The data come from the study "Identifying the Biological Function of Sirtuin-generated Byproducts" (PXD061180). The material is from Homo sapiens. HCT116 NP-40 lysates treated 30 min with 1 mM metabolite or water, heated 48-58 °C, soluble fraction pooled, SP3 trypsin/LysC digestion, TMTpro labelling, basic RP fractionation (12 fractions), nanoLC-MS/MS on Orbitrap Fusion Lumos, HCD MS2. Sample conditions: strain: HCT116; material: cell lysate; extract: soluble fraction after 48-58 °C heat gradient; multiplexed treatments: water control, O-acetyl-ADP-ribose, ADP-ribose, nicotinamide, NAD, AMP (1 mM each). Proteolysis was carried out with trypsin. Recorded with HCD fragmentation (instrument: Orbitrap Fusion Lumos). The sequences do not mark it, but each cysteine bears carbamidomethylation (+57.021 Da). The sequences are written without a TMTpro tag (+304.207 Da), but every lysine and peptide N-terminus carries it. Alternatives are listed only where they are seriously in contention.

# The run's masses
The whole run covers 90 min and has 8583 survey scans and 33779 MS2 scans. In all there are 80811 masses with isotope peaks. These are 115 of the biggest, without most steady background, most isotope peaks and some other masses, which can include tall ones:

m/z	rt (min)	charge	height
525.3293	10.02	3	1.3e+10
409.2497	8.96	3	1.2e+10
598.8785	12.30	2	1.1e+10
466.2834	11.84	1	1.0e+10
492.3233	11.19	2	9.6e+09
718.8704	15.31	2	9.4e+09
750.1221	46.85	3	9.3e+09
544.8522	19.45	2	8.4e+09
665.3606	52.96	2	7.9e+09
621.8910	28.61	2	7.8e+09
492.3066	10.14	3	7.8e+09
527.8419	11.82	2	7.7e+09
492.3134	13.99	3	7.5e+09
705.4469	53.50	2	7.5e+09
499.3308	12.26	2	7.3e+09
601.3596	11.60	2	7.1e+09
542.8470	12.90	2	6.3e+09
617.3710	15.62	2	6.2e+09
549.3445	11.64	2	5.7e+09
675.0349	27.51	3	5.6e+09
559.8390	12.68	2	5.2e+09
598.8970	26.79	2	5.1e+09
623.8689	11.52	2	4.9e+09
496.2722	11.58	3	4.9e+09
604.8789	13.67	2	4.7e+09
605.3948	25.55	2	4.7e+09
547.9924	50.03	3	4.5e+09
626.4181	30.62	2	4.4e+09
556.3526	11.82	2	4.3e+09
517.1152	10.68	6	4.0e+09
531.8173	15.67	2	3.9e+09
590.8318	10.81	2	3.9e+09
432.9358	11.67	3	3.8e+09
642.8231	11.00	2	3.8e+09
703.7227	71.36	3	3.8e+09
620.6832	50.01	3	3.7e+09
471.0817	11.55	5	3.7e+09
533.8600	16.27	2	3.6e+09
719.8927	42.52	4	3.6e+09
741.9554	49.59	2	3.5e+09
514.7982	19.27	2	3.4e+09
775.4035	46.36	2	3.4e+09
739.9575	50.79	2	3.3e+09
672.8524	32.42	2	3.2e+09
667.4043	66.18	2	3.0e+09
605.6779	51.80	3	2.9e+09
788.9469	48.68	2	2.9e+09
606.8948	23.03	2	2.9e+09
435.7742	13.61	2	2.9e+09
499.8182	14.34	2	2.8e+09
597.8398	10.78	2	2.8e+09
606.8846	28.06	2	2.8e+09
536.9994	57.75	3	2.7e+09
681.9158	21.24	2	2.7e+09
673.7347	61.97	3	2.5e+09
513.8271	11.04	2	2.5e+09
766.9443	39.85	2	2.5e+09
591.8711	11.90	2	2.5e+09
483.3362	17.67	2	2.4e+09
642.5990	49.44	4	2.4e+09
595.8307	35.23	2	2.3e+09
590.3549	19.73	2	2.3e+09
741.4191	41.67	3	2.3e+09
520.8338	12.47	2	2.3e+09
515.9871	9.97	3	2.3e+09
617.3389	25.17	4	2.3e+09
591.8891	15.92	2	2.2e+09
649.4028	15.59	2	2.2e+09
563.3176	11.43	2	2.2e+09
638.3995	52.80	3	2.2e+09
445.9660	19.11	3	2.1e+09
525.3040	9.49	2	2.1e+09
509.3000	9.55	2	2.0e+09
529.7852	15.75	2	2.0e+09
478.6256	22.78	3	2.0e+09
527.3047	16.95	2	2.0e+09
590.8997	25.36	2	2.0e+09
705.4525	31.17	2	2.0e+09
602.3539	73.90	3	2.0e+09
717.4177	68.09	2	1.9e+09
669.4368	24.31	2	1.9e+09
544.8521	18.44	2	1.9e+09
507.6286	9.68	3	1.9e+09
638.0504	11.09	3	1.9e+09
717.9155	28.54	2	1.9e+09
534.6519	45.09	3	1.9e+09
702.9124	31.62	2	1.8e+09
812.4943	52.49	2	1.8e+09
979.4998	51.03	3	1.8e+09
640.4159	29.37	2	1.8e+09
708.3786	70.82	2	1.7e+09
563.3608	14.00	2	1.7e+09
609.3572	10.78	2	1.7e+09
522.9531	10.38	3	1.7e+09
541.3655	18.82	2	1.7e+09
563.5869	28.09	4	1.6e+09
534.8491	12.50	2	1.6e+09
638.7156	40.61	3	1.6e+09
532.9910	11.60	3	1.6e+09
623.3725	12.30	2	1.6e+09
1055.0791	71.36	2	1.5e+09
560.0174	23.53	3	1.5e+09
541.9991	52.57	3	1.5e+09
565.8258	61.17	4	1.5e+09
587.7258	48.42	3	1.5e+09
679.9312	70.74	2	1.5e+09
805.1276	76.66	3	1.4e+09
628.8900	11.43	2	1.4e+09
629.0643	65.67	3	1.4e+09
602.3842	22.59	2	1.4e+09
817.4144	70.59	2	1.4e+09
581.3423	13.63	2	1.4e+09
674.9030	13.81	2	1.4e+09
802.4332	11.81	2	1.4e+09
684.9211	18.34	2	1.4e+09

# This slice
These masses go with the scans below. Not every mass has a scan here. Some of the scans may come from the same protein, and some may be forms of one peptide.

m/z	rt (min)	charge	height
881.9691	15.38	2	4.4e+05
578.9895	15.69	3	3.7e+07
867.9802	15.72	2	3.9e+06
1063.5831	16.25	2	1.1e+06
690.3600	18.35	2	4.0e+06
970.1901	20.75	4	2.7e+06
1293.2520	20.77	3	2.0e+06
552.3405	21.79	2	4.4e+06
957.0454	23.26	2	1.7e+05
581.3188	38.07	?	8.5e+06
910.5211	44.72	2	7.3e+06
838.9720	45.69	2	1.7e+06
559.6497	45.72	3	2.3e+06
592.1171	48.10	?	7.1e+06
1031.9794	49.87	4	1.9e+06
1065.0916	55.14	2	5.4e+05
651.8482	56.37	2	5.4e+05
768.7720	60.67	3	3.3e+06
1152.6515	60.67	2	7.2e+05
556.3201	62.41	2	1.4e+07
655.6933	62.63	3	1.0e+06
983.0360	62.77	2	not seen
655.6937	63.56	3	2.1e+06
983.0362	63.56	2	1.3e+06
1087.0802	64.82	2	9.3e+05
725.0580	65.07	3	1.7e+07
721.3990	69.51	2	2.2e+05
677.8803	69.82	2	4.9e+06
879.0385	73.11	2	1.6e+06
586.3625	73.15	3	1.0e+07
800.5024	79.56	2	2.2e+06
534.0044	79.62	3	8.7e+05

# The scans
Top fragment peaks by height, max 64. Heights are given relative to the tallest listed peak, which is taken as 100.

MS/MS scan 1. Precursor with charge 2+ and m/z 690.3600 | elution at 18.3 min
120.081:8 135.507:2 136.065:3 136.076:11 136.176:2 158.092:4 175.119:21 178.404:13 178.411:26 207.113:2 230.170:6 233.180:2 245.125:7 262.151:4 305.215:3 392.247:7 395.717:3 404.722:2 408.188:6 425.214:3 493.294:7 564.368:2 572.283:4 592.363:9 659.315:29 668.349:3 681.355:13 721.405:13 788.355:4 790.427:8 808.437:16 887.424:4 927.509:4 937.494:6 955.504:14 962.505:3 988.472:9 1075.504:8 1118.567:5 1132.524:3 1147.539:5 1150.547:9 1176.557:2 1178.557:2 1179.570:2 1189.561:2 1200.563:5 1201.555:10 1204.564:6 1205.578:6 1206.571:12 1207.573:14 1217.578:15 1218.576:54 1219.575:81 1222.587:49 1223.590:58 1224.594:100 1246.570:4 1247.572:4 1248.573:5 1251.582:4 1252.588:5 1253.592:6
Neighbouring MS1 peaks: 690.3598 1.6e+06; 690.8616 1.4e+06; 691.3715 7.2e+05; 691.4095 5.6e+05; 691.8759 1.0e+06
Candidate sequences: {"STVESFYSR": 0.99}
Source protein: TAF5-like RNA polymerase II p300/CBP-associated factor-associated factor 65 kDa subunit 5L (TAF5L, O75529)
Identified fragments:
  175.119 y1 +R
  262.151 y2 +S
  425.214 y3 +Y
  572.283 y4 +F
  659.315 y5 +S
  788.355 y6 +E
  887.424 y7 +V
  988.472 y8 +T
  392.247 b1 +S
  493.294 b2 +T
  592.363 b3 +V
  721.405 b4 +E
  808.437 b5 +S
  955.504 b6 +F
  1118.567 b7 +Y
  158.092 y1-NH3
  245.125 y2-NH3
  408.188 y3-NH3
  790.427 b5-H2O
  937.494 b6-H2O
  564.368 a3
  927.509 a6
  681.355 prec-H2O 2+
  120.081 imm F
  136.076 imm Y
  305.215 whole tag

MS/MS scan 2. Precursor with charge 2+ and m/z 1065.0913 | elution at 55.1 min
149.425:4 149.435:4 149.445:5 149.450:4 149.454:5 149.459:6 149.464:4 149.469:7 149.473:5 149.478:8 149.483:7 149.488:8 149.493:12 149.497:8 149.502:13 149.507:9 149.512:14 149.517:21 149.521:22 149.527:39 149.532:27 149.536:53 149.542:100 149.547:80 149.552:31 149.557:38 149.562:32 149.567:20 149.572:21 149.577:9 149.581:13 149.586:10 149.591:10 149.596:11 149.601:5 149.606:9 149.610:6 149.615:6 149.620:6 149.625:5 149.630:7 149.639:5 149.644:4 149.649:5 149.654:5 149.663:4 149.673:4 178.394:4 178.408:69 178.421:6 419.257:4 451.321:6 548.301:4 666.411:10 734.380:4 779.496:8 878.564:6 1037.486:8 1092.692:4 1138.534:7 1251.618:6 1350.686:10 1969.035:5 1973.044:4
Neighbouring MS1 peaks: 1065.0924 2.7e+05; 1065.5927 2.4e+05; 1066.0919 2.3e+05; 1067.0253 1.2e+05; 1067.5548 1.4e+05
Candidate sequences: {"NEWTSDTIVLSQK": 0.90}
Source protein: Contactin-associated protein-like 3B (CNTNAP3B, Q96NU0) (or a close relative)
Identified fragments:
  451.321 y1 +K
  666.411 y3 +SQ
  779.496 y4 +L
  878.564 y5 +V
  1092.692 y7 +TI
  419.257 b1 +N
  548.301 b2 +E
  734.380 b3 +W
  1037.486 b6 +TSD
  1138.534 b7 +T
  1251.618 b8 +I
  1350.686 b9 +V

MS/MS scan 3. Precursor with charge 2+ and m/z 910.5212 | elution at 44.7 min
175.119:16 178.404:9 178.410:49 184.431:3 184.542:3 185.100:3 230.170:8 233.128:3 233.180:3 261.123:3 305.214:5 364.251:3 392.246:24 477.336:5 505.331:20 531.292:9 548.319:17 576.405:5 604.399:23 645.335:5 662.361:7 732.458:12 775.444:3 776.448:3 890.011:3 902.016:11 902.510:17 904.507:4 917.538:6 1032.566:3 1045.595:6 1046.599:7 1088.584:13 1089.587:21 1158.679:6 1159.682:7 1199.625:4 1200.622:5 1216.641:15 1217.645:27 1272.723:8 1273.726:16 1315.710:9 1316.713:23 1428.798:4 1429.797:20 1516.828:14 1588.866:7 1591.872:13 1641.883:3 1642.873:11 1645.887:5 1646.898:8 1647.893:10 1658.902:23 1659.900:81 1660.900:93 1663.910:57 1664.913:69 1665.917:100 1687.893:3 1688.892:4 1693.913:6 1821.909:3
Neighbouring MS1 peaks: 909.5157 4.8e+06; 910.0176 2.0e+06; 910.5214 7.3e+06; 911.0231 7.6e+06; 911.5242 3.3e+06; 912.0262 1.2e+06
Candidate sequences: {"SLVQGQQLNPYLR": 0.99}
Source protein: Ubiquitin-protein ligase E3A (UBE3A, Q05086)
Identified fragments:
  175.119 y1 +R
  548.319 y4 +PYL
  662.361 y5 +N
  775.444 y6 +L
  1088.584 y9 +GQQ
  1216.641 y10 +Q
  1315.710 y11 +V
  1428.798 y12 +L
  392.246 b1 +S
  505.331 b2 +L
  604.399 b3 +V
  732.458 b4 +Q
  917.538 b6 +GQ
  1045.595 b7 +Q
  1158.679 b8 +L
  1272.723 b9 +N
  531.292 y4-NH3
  645.335 y5-NH3
  1199.625 y10-NH3
  364.251 a1
  477.336 a2
  576.405 a3
  305.214 whole tag
  1046.599 b7 isotope
  1159.682 b8 isotope
  1200.622 y10-NH3 isotope

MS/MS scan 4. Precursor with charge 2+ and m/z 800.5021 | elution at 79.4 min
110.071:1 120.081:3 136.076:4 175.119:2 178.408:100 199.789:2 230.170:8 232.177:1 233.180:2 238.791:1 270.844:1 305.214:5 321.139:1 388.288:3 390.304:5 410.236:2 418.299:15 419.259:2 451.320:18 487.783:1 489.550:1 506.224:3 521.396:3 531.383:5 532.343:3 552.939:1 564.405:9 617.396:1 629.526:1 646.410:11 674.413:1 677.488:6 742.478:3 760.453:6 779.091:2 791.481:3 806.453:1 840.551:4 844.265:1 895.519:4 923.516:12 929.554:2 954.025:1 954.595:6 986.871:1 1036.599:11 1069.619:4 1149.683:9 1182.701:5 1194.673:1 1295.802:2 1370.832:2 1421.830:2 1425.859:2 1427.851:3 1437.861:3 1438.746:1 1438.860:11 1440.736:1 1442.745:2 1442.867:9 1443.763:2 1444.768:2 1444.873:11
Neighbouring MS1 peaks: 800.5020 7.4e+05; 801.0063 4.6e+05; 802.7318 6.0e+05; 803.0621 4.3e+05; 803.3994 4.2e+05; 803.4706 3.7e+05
Candidate sequences: {"LLDNYLIK": 0.99}
Source protein: 14-3-3 protein gamma (YWHAG, P61981)
Identified fragments:
  451.320 y1 +K
  564.405 y2 +I
  677.488 y3 +L
  840.551 y4 +Y
  954.595 y5 +N
  1069.619 y6 +D
  1182.701 y7 +L
  418.299 b1 +L
  531.383 b2 +L
  646.410 b3 +D
  760.453 b4 +N
  923.516 b5 +Y
  1036.599 b6 +L
  1149.683 b7 +I
  390.304 a1
  895.519 a5
  506.224 internal LDNY
  136.076 imm Y
  305.214 whole tag

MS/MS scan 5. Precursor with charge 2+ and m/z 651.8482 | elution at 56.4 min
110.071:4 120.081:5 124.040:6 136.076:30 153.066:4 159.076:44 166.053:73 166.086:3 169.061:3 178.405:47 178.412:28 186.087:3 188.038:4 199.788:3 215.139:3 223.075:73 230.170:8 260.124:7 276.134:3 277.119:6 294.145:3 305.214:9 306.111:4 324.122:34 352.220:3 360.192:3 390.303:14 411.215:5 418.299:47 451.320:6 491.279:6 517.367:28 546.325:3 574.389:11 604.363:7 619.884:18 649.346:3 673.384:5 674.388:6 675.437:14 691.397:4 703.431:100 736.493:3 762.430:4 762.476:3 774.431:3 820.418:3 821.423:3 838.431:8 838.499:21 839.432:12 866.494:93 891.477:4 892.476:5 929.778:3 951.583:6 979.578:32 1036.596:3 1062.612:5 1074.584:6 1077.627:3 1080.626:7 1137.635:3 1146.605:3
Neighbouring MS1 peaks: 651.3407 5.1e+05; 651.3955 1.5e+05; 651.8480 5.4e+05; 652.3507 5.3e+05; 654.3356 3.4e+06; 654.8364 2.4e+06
Candidate sequences: {"IVGEYLTGM(+15.99)": 0.99}
Source protein: [Pyruvate dehydrogenase [acetyl-transferring]]-phosphatase 1, mitochondrial (PDP1, Q9P0J1)
Identified fragments:
  166.053 y1 +M(+15.99)
  223.075 y2 +G
  324.122 y3 +T
  418.299 b1 +I
  517.367 b2 +V
  574.389 b3 +G
  703.431 b4 +E
  866.494 b5 +Y
  979.578 b6 +L
  1080.626 b7 +T
  159.076 y2-CH4SO
  260.124 y3-CH4SO
  306.111 y3-H2O
  1062.612 b7-H2O
  390.303 a1
  675.437 a4
  838.499 a5
  951.583 a6
  215.139 internal LT
  136.076 imm Y
  305.214 whole tag

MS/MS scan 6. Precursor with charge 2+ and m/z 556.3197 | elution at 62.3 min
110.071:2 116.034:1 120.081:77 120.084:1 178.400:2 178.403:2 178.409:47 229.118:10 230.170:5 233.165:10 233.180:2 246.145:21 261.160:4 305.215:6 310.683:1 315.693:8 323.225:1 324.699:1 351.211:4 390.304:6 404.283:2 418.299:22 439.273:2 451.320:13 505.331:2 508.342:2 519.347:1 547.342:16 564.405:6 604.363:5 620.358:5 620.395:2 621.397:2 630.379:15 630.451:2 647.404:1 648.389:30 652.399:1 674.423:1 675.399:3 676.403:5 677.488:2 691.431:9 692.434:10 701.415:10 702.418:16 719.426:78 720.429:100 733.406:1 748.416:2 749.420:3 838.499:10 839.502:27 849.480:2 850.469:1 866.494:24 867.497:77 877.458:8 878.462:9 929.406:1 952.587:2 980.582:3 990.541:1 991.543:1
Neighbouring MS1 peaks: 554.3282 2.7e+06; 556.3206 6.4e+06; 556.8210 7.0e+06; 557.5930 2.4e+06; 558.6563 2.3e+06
Candidate sequences: {"IETAFLN": 0.95}
Source protein: Ubiquitin-protein ligase E3A (UBE3A, Q05086)
Identified fragments:
  246.145 y2 +LN
  418.299 b1 +I
  547.342 b2 +E
  648.389 b3 +T
  719.426 b4 +A
  866.494 b5 +F
  116.034 y1-NH3
  229.118 y2-NH3
  630.379 b3-H2O
  701.415 b4-H2O
  390.304 a1
  519.347 a2
  620.395 a3
  691.431 a4
  838.499 a5
  233.165 internal FL-CO
  261.160 internal FL
  120.081 imm F
  305.215 whole tag

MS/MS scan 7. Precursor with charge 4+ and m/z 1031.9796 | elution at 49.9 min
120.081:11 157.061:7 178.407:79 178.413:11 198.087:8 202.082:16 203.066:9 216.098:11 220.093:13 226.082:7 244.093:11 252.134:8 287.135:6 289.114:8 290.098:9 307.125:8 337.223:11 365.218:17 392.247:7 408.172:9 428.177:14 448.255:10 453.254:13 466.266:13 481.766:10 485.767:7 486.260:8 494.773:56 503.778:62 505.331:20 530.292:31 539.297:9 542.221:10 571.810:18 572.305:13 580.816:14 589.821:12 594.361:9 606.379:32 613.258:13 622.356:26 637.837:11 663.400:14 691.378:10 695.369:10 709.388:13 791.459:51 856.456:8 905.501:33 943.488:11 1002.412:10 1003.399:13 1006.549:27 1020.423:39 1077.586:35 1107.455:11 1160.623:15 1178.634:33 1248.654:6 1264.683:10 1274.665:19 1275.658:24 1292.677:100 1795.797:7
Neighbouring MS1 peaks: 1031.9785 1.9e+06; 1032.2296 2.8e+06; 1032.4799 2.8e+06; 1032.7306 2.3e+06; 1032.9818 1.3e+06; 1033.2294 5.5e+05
Candidate sequences: {"SLTGQNTATNPPGLTGVSFSSSSSSSSSSSPSNENATSNS": 0.90}
Source protein: E3 ubiquitin-protein ligase RNF126 (RNF126, Q9BV68)
Identified fragments:
  220.093 y2 +NS
  307.125 y3 +S
  408.172 y4 +T
  1020.423 y10
  1107.455 y11 +S
  392.247 b1 +S
  505.331 b2 +L
  606.379 b3 +T
  663.400 b4 +G
  791.459 b5 +Q
  905.501 b6 +N
  1006.549 b7 +T
  1077.586 b8 +A
  1178.634 b9 +T
  1292.677 b10 +N
  202.082 y2-H2O
  203.066 y2-NH3
  289.114 y3-H2O
  290.098 y3-NH3
  1002.412 y10-H2O
  1003.399 y10-NH3
  1160.623 b9-H2O
  1274.665 b10-H2O
  1275.658 b10-NH3
  1264.683 a10
  198.087 internal NT-H2O
  216.098 internal NT
  226.082 internal NE-H2O
  244.093 internal NE
  252.134 internal PPG
  287.135 internal TGQ
  365.218 internal PPGL
  428.177 internal PSNE
  466.266 internal PPGLT
  542.221 internal PSNEN
  613.258 internal PSNENA
  120.081 imm F

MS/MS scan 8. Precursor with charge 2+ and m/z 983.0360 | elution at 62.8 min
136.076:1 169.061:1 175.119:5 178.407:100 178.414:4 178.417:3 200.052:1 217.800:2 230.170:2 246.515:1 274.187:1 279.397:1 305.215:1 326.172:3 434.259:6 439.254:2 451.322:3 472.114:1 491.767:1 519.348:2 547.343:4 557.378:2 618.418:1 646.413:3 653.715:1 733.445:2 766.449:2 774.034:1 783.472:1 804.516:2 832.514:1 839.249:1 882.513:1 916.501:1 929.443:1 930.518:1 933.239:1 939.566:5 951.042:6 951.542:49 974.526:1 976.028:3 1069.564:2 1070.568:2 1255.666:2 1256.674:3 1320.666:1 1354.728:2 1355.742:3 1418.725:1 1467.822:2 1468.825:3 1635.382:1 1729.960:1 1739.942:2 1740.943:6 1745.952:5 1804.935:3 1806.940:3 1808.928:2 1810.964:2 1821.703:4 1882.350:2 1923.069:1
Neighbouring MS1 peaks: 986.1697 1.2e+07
Candidate sequences: {"EIVSVAM(+15.99)AQALEEVR": 0.90}
Source protein: Golgin subfamily A member 1 (GOLGA1, Q92805)
Identified fragments:
  175.119 y1 +R
  274.187 y2 +V
  1418.725 y13
  434.259 b1 +E
  547.343 b2 +I
  646.413 b3 +V
  733.445 b4 +S
  832.514 b5 +V
  1069.564 y10-CH4SO
  1255.666 y12-CH4SO
  1354.728 y13-CH4SO
  1467.822 y14-CH4SO
  519.348 a2
  618.418 a3
  804.516 a5
  951.042 prec-CH4SO 2+
  974.526 prec-NH3 2+
  305.215 whole tag
  1070.568 y10-CH4SO isotope
  1256.674 y12-CH4SO isotope
  1355.742 y13-CH4SO isotope
  1468.825 y14-CH4SO isotope

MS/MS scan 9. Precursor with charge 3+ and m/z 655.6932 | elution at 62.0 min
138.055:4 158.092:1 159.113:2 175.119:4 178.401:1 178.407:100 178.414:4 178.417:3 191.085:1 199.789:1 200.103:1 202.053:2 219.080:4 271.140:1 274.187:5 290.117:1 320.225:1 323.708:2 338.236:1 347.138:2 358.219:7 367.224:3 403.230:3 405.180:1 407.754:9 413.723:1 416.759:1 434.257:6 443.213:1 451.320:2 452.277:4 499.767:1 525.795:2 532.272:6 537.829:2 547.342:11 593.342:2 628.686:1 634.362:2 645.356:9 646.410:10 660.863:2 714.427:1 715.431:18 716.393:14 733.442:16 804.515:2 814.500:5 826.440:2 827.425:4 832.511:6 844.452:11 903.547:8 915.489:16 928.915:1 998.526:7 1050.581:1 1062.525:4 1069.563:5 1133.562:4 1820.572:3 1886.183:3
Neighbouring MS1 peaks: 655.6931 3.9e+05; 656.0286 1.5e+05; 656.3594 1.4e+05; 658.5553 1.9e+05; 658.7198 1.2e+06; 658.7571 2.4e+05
Same neutral mass as scan 8, in a different charge state. The peaks in common include that scan's b1, b2, b3, b4, b5, y1 and y2.
Candidate sequences: {"EIVSVAM(+15.99)AQALEEVR": 0.99}
Source protein: Golgin subfamily A member 1 (GOLGA1, Q92805)
Identified fragments:
  175.119 y1 +R
  274.187 y2 +V
  403.230 y3 +E
  532.272 y4 +E
  645.356 y5 +L
  716.393 y6 +A
  844.452 y7 +Q
  915.489 y8 +A
  1062.525 y9 +M(+15.99)
  1133.562 y10 +A
  434.257 b1 +E
  547.342 b2 +I
  646.410 b3 +V
  733.442 b4 +S
  832.511 b5 +V
  903.547 b6 +A
  1050.581 b7 +M(+15.99)
  158.092 y1-NH3
  826.440 y7-H2O
  827.425 y7-NH3
  413.723 y7-H2O 2+
  998.526 y9-CH4SO
  1069.563 y10-CH4SO
  715.431 b4-H2O
  814.500 b5-H2O
  804.515 a5
  634.362 prec-CH4SO 3+
  191.085 internal AM(+15.99)-CO
  200.103 internal AQ
  219.080 internal AM(+15.99)
  271.140 internal AQA
  290.117 internal AM(+15.99)A
  347.138 internal M(+15.99)AQ
  405.180 internal SVAM(+15.99)
  443.213 internal ALEE

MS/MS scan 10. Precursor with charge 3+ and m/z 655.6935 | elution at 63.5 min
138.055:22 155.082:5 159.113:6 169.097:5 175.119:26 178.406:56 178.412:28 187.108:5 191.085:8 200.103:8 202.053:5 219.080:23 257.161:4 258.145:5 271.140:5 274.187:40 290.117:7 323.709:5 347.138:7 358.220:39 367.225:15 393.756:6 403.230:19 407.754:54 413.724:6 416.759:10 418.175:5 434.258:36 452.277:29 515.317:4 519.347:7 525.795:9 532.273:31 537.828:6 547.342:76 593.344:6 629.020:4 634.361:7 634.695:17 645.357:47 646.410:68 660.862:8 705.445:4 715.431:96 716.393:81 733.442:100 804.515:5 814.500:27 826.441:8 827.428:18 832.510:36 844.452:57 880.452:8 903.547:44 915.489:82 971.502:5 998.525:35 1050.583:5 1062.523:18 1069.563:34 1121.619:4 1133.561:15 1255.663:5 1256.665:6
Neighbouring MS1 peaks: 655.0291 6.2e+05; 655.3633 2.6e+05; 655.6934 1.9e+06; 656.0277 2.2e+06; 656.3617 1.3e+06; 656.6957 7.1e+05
Same precursor as scan 9, but 2 min later. Shared peaks include that scan's y3, y4, y5, y6, y7, y8, y9 and y10.
Candidate sequences: {"EIVSVAM(+15.99)AQALEEVR": 0.99}
Source protein: Golgin subfamily A member 1 (GOLGA1, Q92805)
Identified fragments:
  175.119 y1 +R
  274.187 y2 +V
  403.230 y3 +E
  532.273 y4 +E
  645.357 y5 +L
  716.393 y6 +A
  844.452 y7 +Q
  915.489 y8 +A
  1062.523 y9 +M(+15.99)
  1133.561 y10 +A
  434.258 b1 +E
  547.342 b2 +I
  646.410 b3 +V
  733.442 b4 +S
  832.510 b5 +V
  903.547 b6 +A
  1050.583 b7 +M(+15.99)
  1121.619 b8 +A
  257.161 y2-NH3
  826.441 y7-H2O
  827.428 y7-NH3
  413.724 y7-H2O 2+
  998.525 y9-CH4SO
  1069.563 y10-CH4SO
  1255.663 y12-CH4SO
  715.431 b4-H2O
  814.500 b5-H2O
  519.347 a2
  705.445 a4
  804.515 a5
  634.361 prec-CH4SO 3+
  159.113 internal VS-CO
  169.097 internal VS-H2O
  187.108 internal VS
  191.085 internal AM(+15.99)-CO
  200.103 internal AQ
  219.080 internal AM(+15.99)
  258.145 internal SVA
  271.140 internal AQA
  290.117 internal AM(+15.99)A
  347.138 internal M(+15.99)AQ
  418.175 internal AM(+15.99)AQ
  634.695 prec-CH4SO 3+ isotope
  1256.665 y12-CH4SO isotope

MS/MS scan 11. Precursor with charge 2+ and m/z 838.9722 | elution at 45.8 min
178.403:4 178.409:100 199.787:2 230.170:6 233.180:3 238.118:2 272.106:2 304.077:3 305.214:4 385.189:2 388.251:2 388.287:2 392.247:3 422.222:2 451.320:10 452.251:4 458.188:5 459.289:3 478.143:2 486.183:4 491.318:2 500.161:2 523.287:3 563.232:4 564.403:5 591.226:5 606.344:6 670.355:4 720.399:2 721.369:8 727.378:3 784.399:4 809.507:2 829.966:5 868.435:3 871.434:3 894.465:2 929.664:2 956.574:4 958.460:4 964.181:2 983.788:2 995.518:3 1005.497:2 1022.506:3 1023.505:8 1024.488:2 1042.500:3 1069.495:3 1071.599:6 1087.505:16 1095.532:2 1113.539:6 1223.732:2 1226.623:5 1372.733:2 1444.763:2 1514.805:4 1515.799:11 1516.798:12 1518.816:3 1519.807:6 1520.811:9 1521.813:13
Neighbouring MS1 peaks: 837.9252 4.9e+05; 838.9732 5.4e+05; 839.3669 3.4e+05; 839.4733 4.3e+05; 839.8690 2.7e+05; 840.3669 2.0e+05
Candidate sequences: {"SVDDFSSALK": 0.99}
Source protein: SCL-interrupting locus protein (STIL, Q15468)
Identified fragments:
  451.320 y1 +K
  564.403 y2 +L
  809.507 y5 +SSA
  956.574 y6 +F
  1071.599 y7 +D
  392.247 b1 +S
  491.318 b2 +V
  606.344 b3 +D
  721.369 b4 +D
  868.435 b5 +F
  1042.500 b7 +SS
  1113.539 b8 +A
  1226.623 b9 +L
  1024.488 b7-H2O
  1095.532 b8-H2O
  829.966 prec-H2O 2+
  305.214 whole tag

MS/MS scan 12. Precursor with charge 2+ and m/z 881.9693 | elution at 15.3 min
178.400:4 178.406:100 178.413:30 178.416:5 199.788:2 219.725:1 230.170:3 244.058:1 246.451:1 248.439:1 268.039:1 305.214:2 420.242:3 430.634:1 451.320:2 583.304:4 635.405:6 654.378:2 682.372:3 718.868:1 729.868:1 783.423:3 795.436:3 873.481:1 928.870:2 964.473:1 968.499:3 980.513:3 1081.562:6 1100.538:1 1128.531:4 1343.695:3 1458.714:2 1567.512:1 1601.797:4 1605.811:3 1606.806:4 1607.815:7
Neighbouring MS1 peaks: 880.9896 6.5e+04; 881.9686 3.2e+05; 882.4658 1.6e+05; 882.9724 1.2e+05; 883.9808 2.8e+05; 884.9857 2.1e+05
Candidate sequences: {"DYVTGGACPSK": 0.99}
Source protein: Retinol dehydrogenase 13 (RDH13, Q8NBN7)
Identified fragments:
  451.320 y1 +K
  635.405 y3 +PS
  795.436 y4 +C
  980.513 y7 +GGA
  1081.562 y8 +T
  1343.695 y10 +YV
  420.242 b1 +D
  583.304 b2 +Y
  682.372 b3 +V
  783.423 b4 +T
  968.499 b7 +GGA
  1128.531 b8 +C
  654.378 a3
  1100.538 a8
  305.214 whole tag

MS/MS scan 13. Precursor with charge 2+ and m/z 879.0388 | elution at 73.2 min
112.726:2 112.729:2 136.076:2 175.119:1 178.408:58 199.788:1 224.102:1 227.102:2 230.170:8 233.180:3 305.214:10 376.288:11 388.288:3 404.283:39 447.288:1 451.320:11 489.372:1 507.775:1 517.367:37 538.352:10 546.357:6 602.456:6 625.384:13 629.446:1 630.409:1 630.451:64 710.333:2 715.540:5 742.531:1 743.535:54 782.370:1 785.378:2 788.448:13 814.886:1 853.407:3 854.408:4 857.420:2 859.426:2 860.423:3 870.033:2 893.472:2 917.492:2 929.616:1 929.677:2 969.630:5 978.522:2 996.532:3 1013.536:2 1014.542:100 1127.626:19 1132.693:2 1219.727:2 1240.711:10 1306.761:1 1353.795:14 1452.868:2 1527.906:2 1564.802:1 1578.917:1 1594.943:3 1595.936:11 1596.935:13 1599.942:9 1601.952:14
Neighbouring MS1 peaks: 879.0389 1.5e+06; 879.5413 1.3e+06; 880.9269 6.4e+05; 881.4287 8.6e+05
Candidate sequences: {"VLLLPEYSSK": 0.99}
Source protein: Ubiquitin-protein ligase E3A (UBE3A, Q05086)
Identified fragments:
  451.320 y1 +K
  538.352 y2 +S
  625.384 y3 +S
  788.448 y4 +Y
  917.492 y5 +E
  1014.542 y6 +P
  507.775 y6 2+
  1127.626 y7 +L
  1240.711 y8 +L
  1353.795 y9 +L
  404.283 b1 +V
  517.367 b2 +L
  630.451 b3 +L
  743.535 b4 +L
  969.630 b6 +PE
  1132.693 b7 +Y
  1219.727 b8 +S
  1306.761 b9 +S
  996.532 y6-H2O
  376.288 a1
  489.372 a2
  602.456 a3
  715.540 a4
  870.033 prec-H2O 2+
  227.102 internal PE
  136.076 imm Y
  305.214 whole tag

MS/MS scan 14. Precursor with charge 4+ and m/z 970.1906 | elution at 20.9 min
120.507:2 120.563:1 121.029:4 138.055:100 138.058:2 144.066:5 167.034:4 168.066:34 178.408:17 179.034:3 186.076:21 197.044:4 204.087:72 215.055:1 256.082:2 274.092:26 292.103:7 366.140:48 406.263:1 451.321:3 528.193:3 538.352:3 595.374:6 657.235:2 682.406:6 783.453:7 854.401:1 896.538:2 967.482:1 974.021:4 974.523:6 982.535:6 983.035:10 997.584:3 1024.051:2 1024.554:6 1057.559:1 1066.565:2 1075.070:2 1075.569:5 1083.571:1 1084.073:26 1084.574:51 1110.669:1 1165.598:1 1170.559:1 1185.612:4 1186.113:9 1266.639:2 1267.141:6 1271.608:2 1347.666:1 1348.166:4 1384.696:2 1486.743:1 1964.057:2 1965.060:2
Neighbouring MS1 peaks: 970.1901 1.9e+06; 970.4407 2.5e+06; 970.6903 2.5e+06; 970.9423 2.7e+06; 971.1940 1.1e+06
Candidate sequences: {"TCSSN(+1913.68)LTLTSGSK": 0.90}
Source protein: CUB domain-containing protein 1 (CDCP1, Q9H5V8)
Identified fragments:
  451.321 y1 +K
  538.352 y2 +S
  595.374 y3 +G
  682.406 y4 +S
  783.453 y5 +T
  896.538 y6 +L
  997.584 y7 +T
  1110.669 y8 +L
  406.263 b1 +T
  854.401 b5
  967.482 b6 +L
  138.055 HexNAc fragment oxonium
  144.066 HexNAc fragment oxonium
  168.066 HexNAc-2H2O oxonium
  186.076 HexNAc-H2O oxonium
  204.087 HexNAc oxonium
  274.092 NeuAc-H2O oxonium
  292.103 NeuAc oxonium
  366.140 HexHexNAc oxonium
  528.193 Hex2HexNAc oxonium
  657.235 HexHexNAcNeuAc oxonium
  982.535 Y0 2+
  1084.073 Y1 2+
  1185.612 Y2 2+
  1266.639 Y3 2+
  1347.666 Y4 2+
  1964.057 Y0
  983.035 Y0 2+ isotope
  1084.574 Y1 2+ isotope
  1186.113 Y2 2+ isotope
  1267.141 Y3 2+ isotope
  1965.060 Y0 isotope

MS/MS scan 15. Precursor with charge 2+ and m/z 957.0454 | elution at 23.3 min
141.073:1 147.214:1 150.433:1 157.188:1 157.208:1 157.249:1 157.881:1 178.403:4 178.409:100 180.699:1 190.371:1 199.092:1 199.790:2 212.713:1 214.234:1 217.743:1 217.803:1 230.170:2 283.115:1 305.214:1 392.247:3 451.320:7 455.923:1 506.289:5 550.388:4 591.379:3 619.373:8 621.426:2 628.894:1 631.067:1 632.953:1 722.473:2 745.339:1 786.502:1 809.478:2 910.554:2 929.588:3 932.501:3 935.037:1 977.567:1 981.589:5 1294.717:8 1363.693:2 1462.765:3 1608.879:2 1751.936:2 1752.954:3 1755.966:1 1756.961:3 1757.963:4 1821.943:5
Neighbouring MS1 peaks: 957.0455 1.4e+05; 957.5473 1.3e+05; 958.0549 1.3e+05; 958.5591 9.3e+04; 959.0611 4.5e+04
Candidate sequences: {"SNLPTDASTTAVK": 0.99}
Source protein: Phosphatidylinositol 3,4,5-trisphosphate-dependent Rac exchanger 1 protein (PREX1, Q8TCU6)
Identified fragments:
  451.320 y1 +K
  550.388 y2 +V
  621.426 y3 +A
  722.473 y4 +T
  910.554 y6 +ST
  981.589 y7 +A
  1294.717 y10 +PTD
  392.247 b1 +S
  506.289 b2 +N
  619.373 b3 +L
  932.501 b6 +PTD
  1363.693 b11
  1462.765 b12 +V
  591.379 a3
  305.214 whole tag

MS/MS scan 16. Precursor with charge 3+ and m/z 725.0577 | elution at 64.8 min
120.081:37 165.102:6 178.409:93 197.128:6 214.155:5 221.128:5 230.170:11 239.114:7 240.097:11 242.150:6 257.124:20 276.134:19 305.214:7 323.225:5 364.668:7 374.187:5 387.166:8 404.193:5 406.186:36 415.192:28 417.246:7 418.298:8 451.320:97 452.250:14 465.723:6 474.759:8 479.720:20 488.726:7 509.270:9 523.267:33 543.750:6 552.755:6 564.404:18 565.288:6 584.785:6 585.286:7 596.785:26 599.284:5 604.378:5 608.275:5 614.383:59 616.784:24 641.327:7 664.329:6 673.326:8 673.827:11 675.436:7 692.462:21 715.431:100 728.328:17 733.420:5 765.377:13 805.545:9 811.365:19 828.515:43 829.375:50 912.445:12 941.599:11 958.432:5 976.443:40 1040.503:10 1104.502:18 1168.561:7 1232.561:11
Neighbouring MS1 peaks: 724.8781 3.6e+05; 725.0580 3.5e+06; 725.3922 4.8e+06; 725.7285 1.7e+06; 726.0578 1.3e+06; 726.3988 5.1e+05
Candidate sequences: {"M(+15.99)M(+15.99)ETFQQLITYK": 0.99}
Source protein: Ubiquitin-protein ligase E3A (UBE3A, Q05086)
Identified fragments:
  451.320 y1 +K
  614.383 y2 +Y
  715.431 y3 +T
  828.515 y4 +I
  941.599 y5 +L
  452.250 b1 +M(+15.99)
  599.284 b2 +M(+15.99)
  728.328 b3 +E
  829.375 b4 +T
  976.443 b5 +F
  1104.502 b6 +Q
  1232.561 b7 +Q
  664.329 b3-CH4SO
  765.377 b4-CH4SO
  811.365 b4-H2O
  912.445 b5-CH4SO
  958.432 b5-H2O
  1040.503 b6-CH4SO
  1168.561 b7-CH4SO
  214.155 internal QL-CO
  242.150 internal QL
  257.124 internal QQ
  276.134 internal FQ
  404.193 internal FQQ
  120.081 imm F
  305.214 whole tag

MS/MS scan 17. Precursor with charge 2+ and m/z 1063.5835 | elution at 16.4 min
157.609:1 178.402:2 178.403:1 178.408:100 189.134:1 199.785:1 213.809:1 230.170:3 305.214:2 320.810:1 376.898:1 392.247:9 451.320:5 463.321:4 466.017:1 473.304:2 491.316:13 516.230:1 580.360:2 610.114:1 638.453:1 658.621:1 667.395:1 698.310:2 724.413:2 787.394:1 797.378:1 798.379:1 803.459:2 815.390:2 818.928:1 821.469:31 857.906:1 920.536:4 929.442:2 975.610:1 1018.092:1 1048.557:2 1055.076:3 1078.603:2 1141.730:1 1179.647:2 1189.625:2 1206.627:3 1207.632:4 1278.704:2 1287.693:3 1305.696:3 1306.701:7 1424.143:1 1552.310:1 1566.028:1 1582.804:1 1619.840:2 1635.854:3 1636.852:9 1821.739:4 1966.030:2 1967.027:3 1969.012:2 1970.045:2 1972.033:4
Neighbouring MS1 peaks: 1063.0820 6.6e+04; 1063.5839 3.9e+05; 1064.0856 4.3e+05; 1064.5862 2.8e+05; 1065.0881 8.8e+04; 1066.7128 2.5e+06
Candidate sequences: {"SVPGSTNTGTVPGSEK": 0.99}
Source protein: 26S proteasome non-ATPase regulatory subunit 1 (PSMD1, Q99460)
Identified fragments:
  451.320 y1 +K
  580.360 y2 +E
  667.395 y3 +S
  724.413 y4 +G
  821.469 y5 +P
  920.536 y6 +V
  1078.603 y8 +GT
  1179.647 y9 +T
  1635.854 y14
  392.247 b1 +S
  491.316 b2 +V
  1048.557 b8
  1206.627 b10 +GT
  1305.696 b11 +V
  803.459 y5-H2O
  473.304 b2-H2O
  1287.693 b11-H2O
  463.321 a2
  1055.076 prec-NH3 2+
  305.214 whole tag
  1207.632 b10 isotope

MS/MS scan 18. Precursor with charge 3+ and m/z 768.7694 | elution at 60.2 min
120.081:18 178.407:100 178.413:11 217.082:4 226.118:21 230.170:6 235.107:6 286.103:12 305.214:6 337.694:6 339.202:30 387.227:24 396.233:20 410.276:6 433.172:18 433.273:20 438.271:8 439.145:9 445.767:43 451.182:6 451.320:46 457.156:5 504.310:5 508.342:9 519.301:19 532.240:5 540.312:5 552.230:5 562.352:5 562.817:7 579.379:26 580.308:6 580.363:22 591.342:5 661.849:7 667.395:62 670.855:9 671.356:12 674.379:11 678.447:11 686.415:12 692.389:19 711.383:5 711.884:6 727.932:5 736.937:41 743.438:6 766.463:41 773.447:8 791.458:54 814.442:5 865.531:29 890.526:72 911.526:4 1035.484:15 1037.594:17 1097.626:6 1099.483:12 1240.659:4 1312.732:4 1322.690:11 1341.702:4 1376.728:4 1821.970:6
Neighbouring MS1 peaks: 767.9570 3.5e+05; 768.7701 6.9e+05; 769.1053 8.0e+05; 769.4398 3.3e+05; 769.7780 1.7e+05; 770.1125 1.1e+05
Candidate sequences: {"QASTVVFSDTVVVSEK": 0.99}
Source protein: E3 UFM1-protein ligase 1 (UFL1, O94874)
Identified fragments:
  451.320 y1 +K
  580.363 y2 +E
  667.395 y3 +S
  766.463 y4 +V
  865.531 y5 +V
  433.273 b1 +Q
  504.310 b2 +A
  591.342 b3 +S
  692.389 b4 +T
  791.458 b5 +V
  890.526 b6 +V
  1037.594 b7 +F
  562.352 y2-H2O
  674.379 b4-H2O
  773.447 b5-H2O
  1322.690 b10-H2O
  217.082 internal DT
  235.107 internal FS
  451.182 internal FSDT
  120.081 imm F
  305.214 whole tag
Likely co-fragmented peptide: QPGVGPASVM(+15.99)VGNLVAGK [z=3] - y2 508.342, y3 579.379, y4 678.447, b4 686.415, b5 743.438, b7 911.526, b9 1097.626

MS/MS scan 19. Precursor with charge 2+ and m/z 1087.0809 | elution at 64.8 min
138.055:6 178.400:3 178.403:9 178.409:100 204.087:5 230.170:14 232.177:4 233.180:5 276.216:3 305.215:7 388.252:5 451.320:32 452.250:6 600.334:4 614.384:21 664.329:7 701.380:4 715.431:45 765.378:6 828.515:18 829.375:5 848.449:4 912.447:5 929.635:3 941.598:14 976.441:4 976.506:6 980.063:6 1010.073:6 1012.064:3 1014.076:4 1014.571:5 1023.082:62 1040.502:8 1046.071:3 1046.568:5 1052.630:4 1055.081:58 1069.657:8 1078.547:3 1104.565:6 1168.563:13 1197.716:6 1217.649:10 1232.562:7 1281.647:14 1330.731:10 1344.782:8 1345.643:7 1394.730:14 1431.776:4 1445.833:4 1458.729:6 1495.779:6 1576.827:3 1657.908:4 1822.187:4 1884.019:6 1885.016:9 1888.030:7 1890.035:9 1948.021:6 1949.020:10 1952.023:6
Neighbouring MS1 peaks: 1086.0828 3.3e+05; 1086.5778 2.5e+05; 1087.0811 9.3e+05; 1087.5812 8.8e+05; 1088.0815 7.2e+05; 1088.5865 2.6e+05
The same neutral mass as scan 16, in a different charge state and at about the same time. Recurring here: that scan's b4, b5, b7, y1, y2, y3, y4 and y5.
Candidate sequences: {"M(+15.99)M(+15.99)ETFQQLITYK": 0.99}
Source protein: Ubiquitin-protein ligase E3A (UBE3A, Q05086)
Identified fragments:
  451.320 y1 +K
  614.384 y2 +Y
  715.431 y3 +T
  828.515 y4 +I
  941.598 y5 +L
  1069.657 y6 +Q
  1197.716 y7 +Q
  1344.782 y8 +F
  1445.833 y9 +T
  452.250 b1 +M(+15.99)
  829.375 b4 +M(+15.99)ET
  976.441 b5 +F
  1232.562 b7 +QQ
  1345.643 b8 +L
  1458.729 b9 +I
  1052.630 y6-NH3
  1657.908 y11-CH4SO
  664.329 b3-CH4SO
  765.378 b4-CH4SO
  912.447 b5-CH4SO
  1040.502 b6-CH4SO
  1168.563 b7-CH4SO
  1281.647 b8-CH4SO
  1394.730 b9-CH4SO
  1495.779 b10-CH4SO
  1055.081 prec-CH4SO 2+
  305.215 whole tag

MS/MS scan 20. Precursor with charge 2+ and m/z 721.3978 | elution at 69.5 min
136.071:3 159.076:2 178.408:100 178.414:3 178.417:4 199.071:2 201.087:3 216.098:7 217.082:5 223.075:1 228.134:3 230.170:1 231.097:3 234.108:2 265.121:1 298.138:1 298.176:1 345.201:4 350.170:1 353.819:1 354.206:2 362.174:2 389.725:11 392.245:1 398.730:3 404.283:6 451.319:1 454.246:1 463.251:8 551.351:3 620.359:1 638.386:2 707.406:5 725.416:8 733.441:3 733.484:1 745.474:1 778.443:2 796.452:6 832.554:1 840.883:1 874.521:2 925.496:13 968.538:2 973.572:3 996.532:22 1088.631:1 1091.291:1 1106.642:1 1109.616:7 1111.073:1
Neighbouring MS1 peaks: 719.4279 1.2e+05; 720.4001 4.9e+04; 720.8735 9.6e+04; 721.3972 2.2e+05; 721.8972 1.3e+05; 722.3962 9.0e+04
Candidate sequences: {"VFSSAEALVQS": 0.99}
Source protein: Ubiquitin-protein ligase E3A (UBE3A, Q05086)
Identified fragments:
  234.108 y2 +QS
  404.283 b1 +V
  551.351 b2 +F
  638.386 b3 +S
  725.416 b4 +S
  796.452 b5 +A
  925.496 b6 +E
  996.532 b7 +A
  1109.616 b8 +L
  216.098 y2-H2O
  217.082 y2-NH3
  707.406 b4-H2O
  778.443 b5-H2O
  968.538 a7

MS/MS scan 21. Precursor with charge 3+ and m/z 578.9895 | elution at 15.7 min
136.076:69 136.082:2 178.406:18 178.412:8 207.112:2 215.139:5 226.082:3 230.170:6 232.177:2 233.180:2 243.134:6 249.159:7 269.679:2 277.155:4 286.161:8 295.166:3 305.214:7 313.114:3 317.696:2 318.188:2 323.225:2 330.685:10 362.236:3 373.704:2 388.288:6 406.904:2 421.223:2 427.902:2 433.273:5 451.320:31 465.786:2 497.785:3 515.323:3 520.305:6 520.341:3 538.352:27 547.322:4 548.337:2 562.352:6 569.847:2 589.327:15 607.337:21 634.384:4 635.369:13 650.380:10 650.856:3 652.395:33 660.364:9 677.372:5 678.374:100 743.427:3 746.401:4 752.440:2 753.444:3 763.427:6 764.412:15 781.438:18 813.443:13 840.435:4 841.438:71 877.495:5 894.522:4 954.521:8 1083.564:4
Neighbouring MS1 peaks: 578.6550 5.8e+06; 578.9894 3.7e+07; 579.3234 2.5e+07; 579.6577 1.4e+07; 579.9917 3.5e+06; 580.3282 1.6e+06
Candidate sequences: {"GASSAYLENSK": 0.99}
Source protein: Ubiquitin-protein ligase E3A (UBE3A, Q05086)
Identified fragments:
  451.320 y1 +K
  538.352 y2 +S
  269.679 y2 2+
  652.395 y3 +N
  781.438 y4 +E
  894.522 y5 +L
  362.236 b1 +G
  433.273 b2 +A
  520.305 b3 +S
  607.337 b4 +S
  678.374 b5 +A
  841.438 b6 +Y
  954.521 b7 +L
  1083.564 b8 +E
  520.341 y2-H2O
  634.384 y3-H2O
  635.369 y3-NH3
  317.696 y3-H2O 2+
  318.188 y3-NH3 2+
  763.427 y4-H2O
  764.412 y4-NH3
  877.495 y5-NH3
  589.327 b4-H2O
  660.364 b5-H2O
  650.380 a5
  813.443 a6
  215.139 internal LE-CO
  243.134 internal LE
  249.159 internal YL-CO
  277.155 internal YL
  136.076 imm Y
  305.214 whole tag

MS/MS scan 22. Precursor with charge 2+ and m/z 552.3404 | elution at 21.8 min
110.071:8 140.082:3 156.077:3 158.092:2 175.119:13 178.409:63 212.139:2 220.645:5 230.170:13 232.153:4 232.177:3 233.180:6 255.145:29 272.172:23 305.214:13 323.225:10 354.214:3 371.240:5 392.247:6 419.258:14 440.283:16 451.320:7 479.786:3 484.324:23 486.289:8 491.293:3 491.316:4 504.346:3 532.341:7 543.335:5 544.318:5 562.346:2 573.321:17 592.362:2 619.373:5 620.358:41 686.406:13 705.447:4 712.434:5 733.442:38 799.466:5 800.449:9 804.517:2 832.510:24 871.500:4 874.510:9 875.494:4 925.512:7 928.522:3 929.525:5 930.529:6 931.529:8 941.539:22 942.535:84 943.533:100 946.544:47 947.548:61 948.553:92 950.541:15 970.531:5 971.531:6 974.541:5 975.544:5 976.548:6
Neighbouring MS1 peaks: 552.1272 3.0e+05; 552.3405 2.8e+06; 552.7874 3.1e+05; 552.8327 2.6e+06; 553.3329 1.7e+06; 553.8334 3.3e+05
Candidate sequences: {"SVEIVPR": 0.99}
Source protein: E3 ubiquitin-protein ligase RNF126 (RNF126, Q9BV68)
Identified fragments:
  175.119 y1 +R
  272.172 y2 +P
  371.240 y3 +V
  484.324 y4 +I
  712.434 y6 +VE
  392.247 b1 +S
  491.316 b2 +V
  620.358 b3 +E
  733.442 b4 +I
  832.510 b5 +V
  158.092 y1-NH3
  255.145 y2-NH3
  354.214 y3-NH3
  592.362 a3
  705.447 a4
  804.517 a5
  543.335 prec-H2O 2+
  305.214 whole tag

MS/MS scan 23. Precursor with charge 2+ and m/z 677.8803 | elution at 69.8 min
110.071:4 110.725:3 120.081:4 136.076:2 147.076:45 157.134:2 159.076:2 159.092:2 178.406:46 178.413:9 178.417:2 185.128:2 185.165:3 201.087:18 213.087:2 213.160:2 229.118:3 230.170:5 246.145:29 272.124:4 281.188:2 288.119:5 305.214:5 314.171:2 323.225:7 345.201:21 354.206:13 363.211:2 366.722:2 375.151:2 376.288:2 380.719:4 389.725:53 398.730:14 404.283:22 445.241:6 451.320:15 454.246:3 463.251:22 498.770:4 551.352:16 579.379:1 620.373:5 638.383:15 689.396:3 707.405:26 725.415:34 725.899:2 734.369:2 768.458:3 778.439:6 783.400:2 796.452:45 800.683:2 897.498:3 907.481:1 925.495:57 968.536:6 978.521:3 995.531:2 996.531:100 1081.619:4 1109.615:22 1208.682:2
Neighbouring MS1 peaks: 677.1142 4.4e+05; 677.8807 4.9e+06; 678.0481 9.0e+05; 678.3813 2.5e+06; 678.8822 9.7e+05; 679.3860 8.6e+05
Against scan 20, this peptide measures about 87.03 Da lighter. Shared peaks include that scan's b1, b2, b3, b4, b5, b6, b7 and b8. Moved by the same mass: that scan's y2 to 147.076 (y1 here).
Candidate sequences: {"VFSSAEALVQ": 0.99}
Source protein: Ubiquitin-protein ligase E3A (UBE3A, Q05086)
Identified fragments:
  147.076 y1 +Q
  246.145 y2 +V
  404.283 b1 +V
  551.352 b2 +F
  638.383 b3 +S
  725.415 b4 +S
  796.452 b5 +A
  925.495 b6 +E
  996.531 b7 +A
  1109.615 b8 +L
  1208.682 b9 +V
  229.118 y2-NH3
  620.373 b3-H2O
  707.405 b4-H2O
  778.439 b5-H2O
  907.481 b6-H2O
  978.521 b7-H2O
  376.288 a1
  768.458 a5
  897.498 a6
  968.536 a7
  1081.619 a8
  157.134 internal AL-CO
  159.076 internal SA
  185.128 internal AL
  185.165 internal LV-CO
  201.087 internal AE
  213.160 internal LV
  272.124 internal AEA
  288.119 internal SAE
  314.171 internal EAL
  375.151 internal SSAE
  120.081 imm F
  305.214 whole tag

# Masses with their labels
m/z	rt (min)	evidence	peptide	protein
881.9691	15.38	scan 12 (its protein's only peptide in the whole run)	DYVTGGACPSK	RDH13 (rests on one peptide)
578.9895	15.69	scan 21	GASSAYLENSK	UBE3A
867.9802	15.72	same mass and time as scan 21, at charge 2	GASSAYLENSK	UBE3A
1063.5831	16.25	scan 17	SVPGSTNTGTVPGSEK	PSMD1
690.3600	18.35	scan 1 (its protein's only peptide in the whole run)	STVESFYSR	TAF5L (rests on one peptide)
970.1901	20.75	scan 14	TCSSN(+1913.68)LTLTSGSK	CDCP1
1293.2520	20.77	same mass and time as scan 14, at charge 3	TCSSN(+1913.68)LTLTSGSK	CDCP1
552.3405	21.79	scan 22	SVEIVPR	RNF126
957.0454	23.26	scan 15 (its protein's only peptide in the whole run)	SNLPTDASTTAVK	PREX1 (rests on one peptide)
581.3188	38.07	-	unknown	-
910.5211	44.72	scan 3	SLVQGQQLNPYLR	UBE3A
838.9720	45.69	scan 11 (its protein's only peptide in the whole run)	SVDDFSSALK	STIL (rests on one peptide)
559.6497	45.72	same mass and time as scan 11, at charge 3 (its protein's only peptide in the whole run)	SVDDFSSALK	STIL (rests on one peptide)
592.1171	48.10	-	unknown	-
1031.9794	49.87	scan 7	SLTGQNTATNPPGLTGVSFSSSSSSSSSSSPSNENATSNS	RNF126
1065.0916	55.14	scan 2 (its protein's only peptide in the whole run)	NEWTSDTIVLSQK	CNTNAP3B (or a close relative) (rests on one peptide)
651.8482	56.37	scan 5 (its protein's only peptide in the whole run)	IVGEYLTGM(+15.99)	PDP1 (rests on one peptide)
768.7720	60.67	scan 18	QASTVVFSDTVVVSEK	UFL1
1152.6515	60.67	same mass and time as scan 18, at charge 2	QASTVVFSDTVVVSEK	UFL1
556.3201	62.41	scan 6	IETAFLN	UBE3A
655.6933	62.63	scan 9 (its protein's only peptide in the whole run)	EIVSVAM(+15.99)AQALEEVR	GOLGA1 (rests on one peptide)
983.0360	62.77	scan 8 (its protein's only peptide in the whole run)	EIVSVAM(+15.99)AQALEEVR	GOLGA1 (rests on one peptide)
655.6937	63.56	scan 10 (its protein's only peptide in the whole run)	EIVSVAM(+15.99)AQALEEVR	GOLGA1 (rests on one peptide)
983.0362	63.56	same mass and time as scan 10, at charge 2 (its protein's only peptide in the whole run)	EIVSVAM(+15.99)AQALEEVR	GOLGA1 (rests on one peptide)
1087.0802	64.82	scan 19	M(+15.99)M(+15.99)ETFQQLITYK	UBE3A
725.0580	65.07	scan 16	M(+15.99)M(+15.99)ETFQQLITYK	UBE3A
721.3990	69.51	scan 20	VFSSAEALVQS	UBE3A
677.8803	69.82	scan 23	VFSSAEALVQ	UBE3A
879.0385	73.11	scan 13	VLLLPEYSSK	UBE3A
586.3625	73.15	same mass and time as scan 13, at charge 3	VLLLPEYSSK	UBE3A
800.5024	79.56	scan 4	LLDNYLIK	YWHAG
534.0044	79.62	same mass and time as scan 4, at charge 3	LLDNYLIK	YWHAG

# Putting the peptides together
- Scans 3, 6, 13, 16, 19, 20, 21 and 23: 7 peptides of Ubiquitin-protein ligase E3A (UBE3A, Q05086). These scans cover residues 91-101, 156-166, 252-258, 339-350, 512-524 and 846-855 of its 875 residues.
- Scans 7 and 22: 2 peptides of E3 ubiquitin-protein ligase RNF126 (RNF126, Q9BV68). These scans cover residues 17-23 and 272-311 of its 311 residues.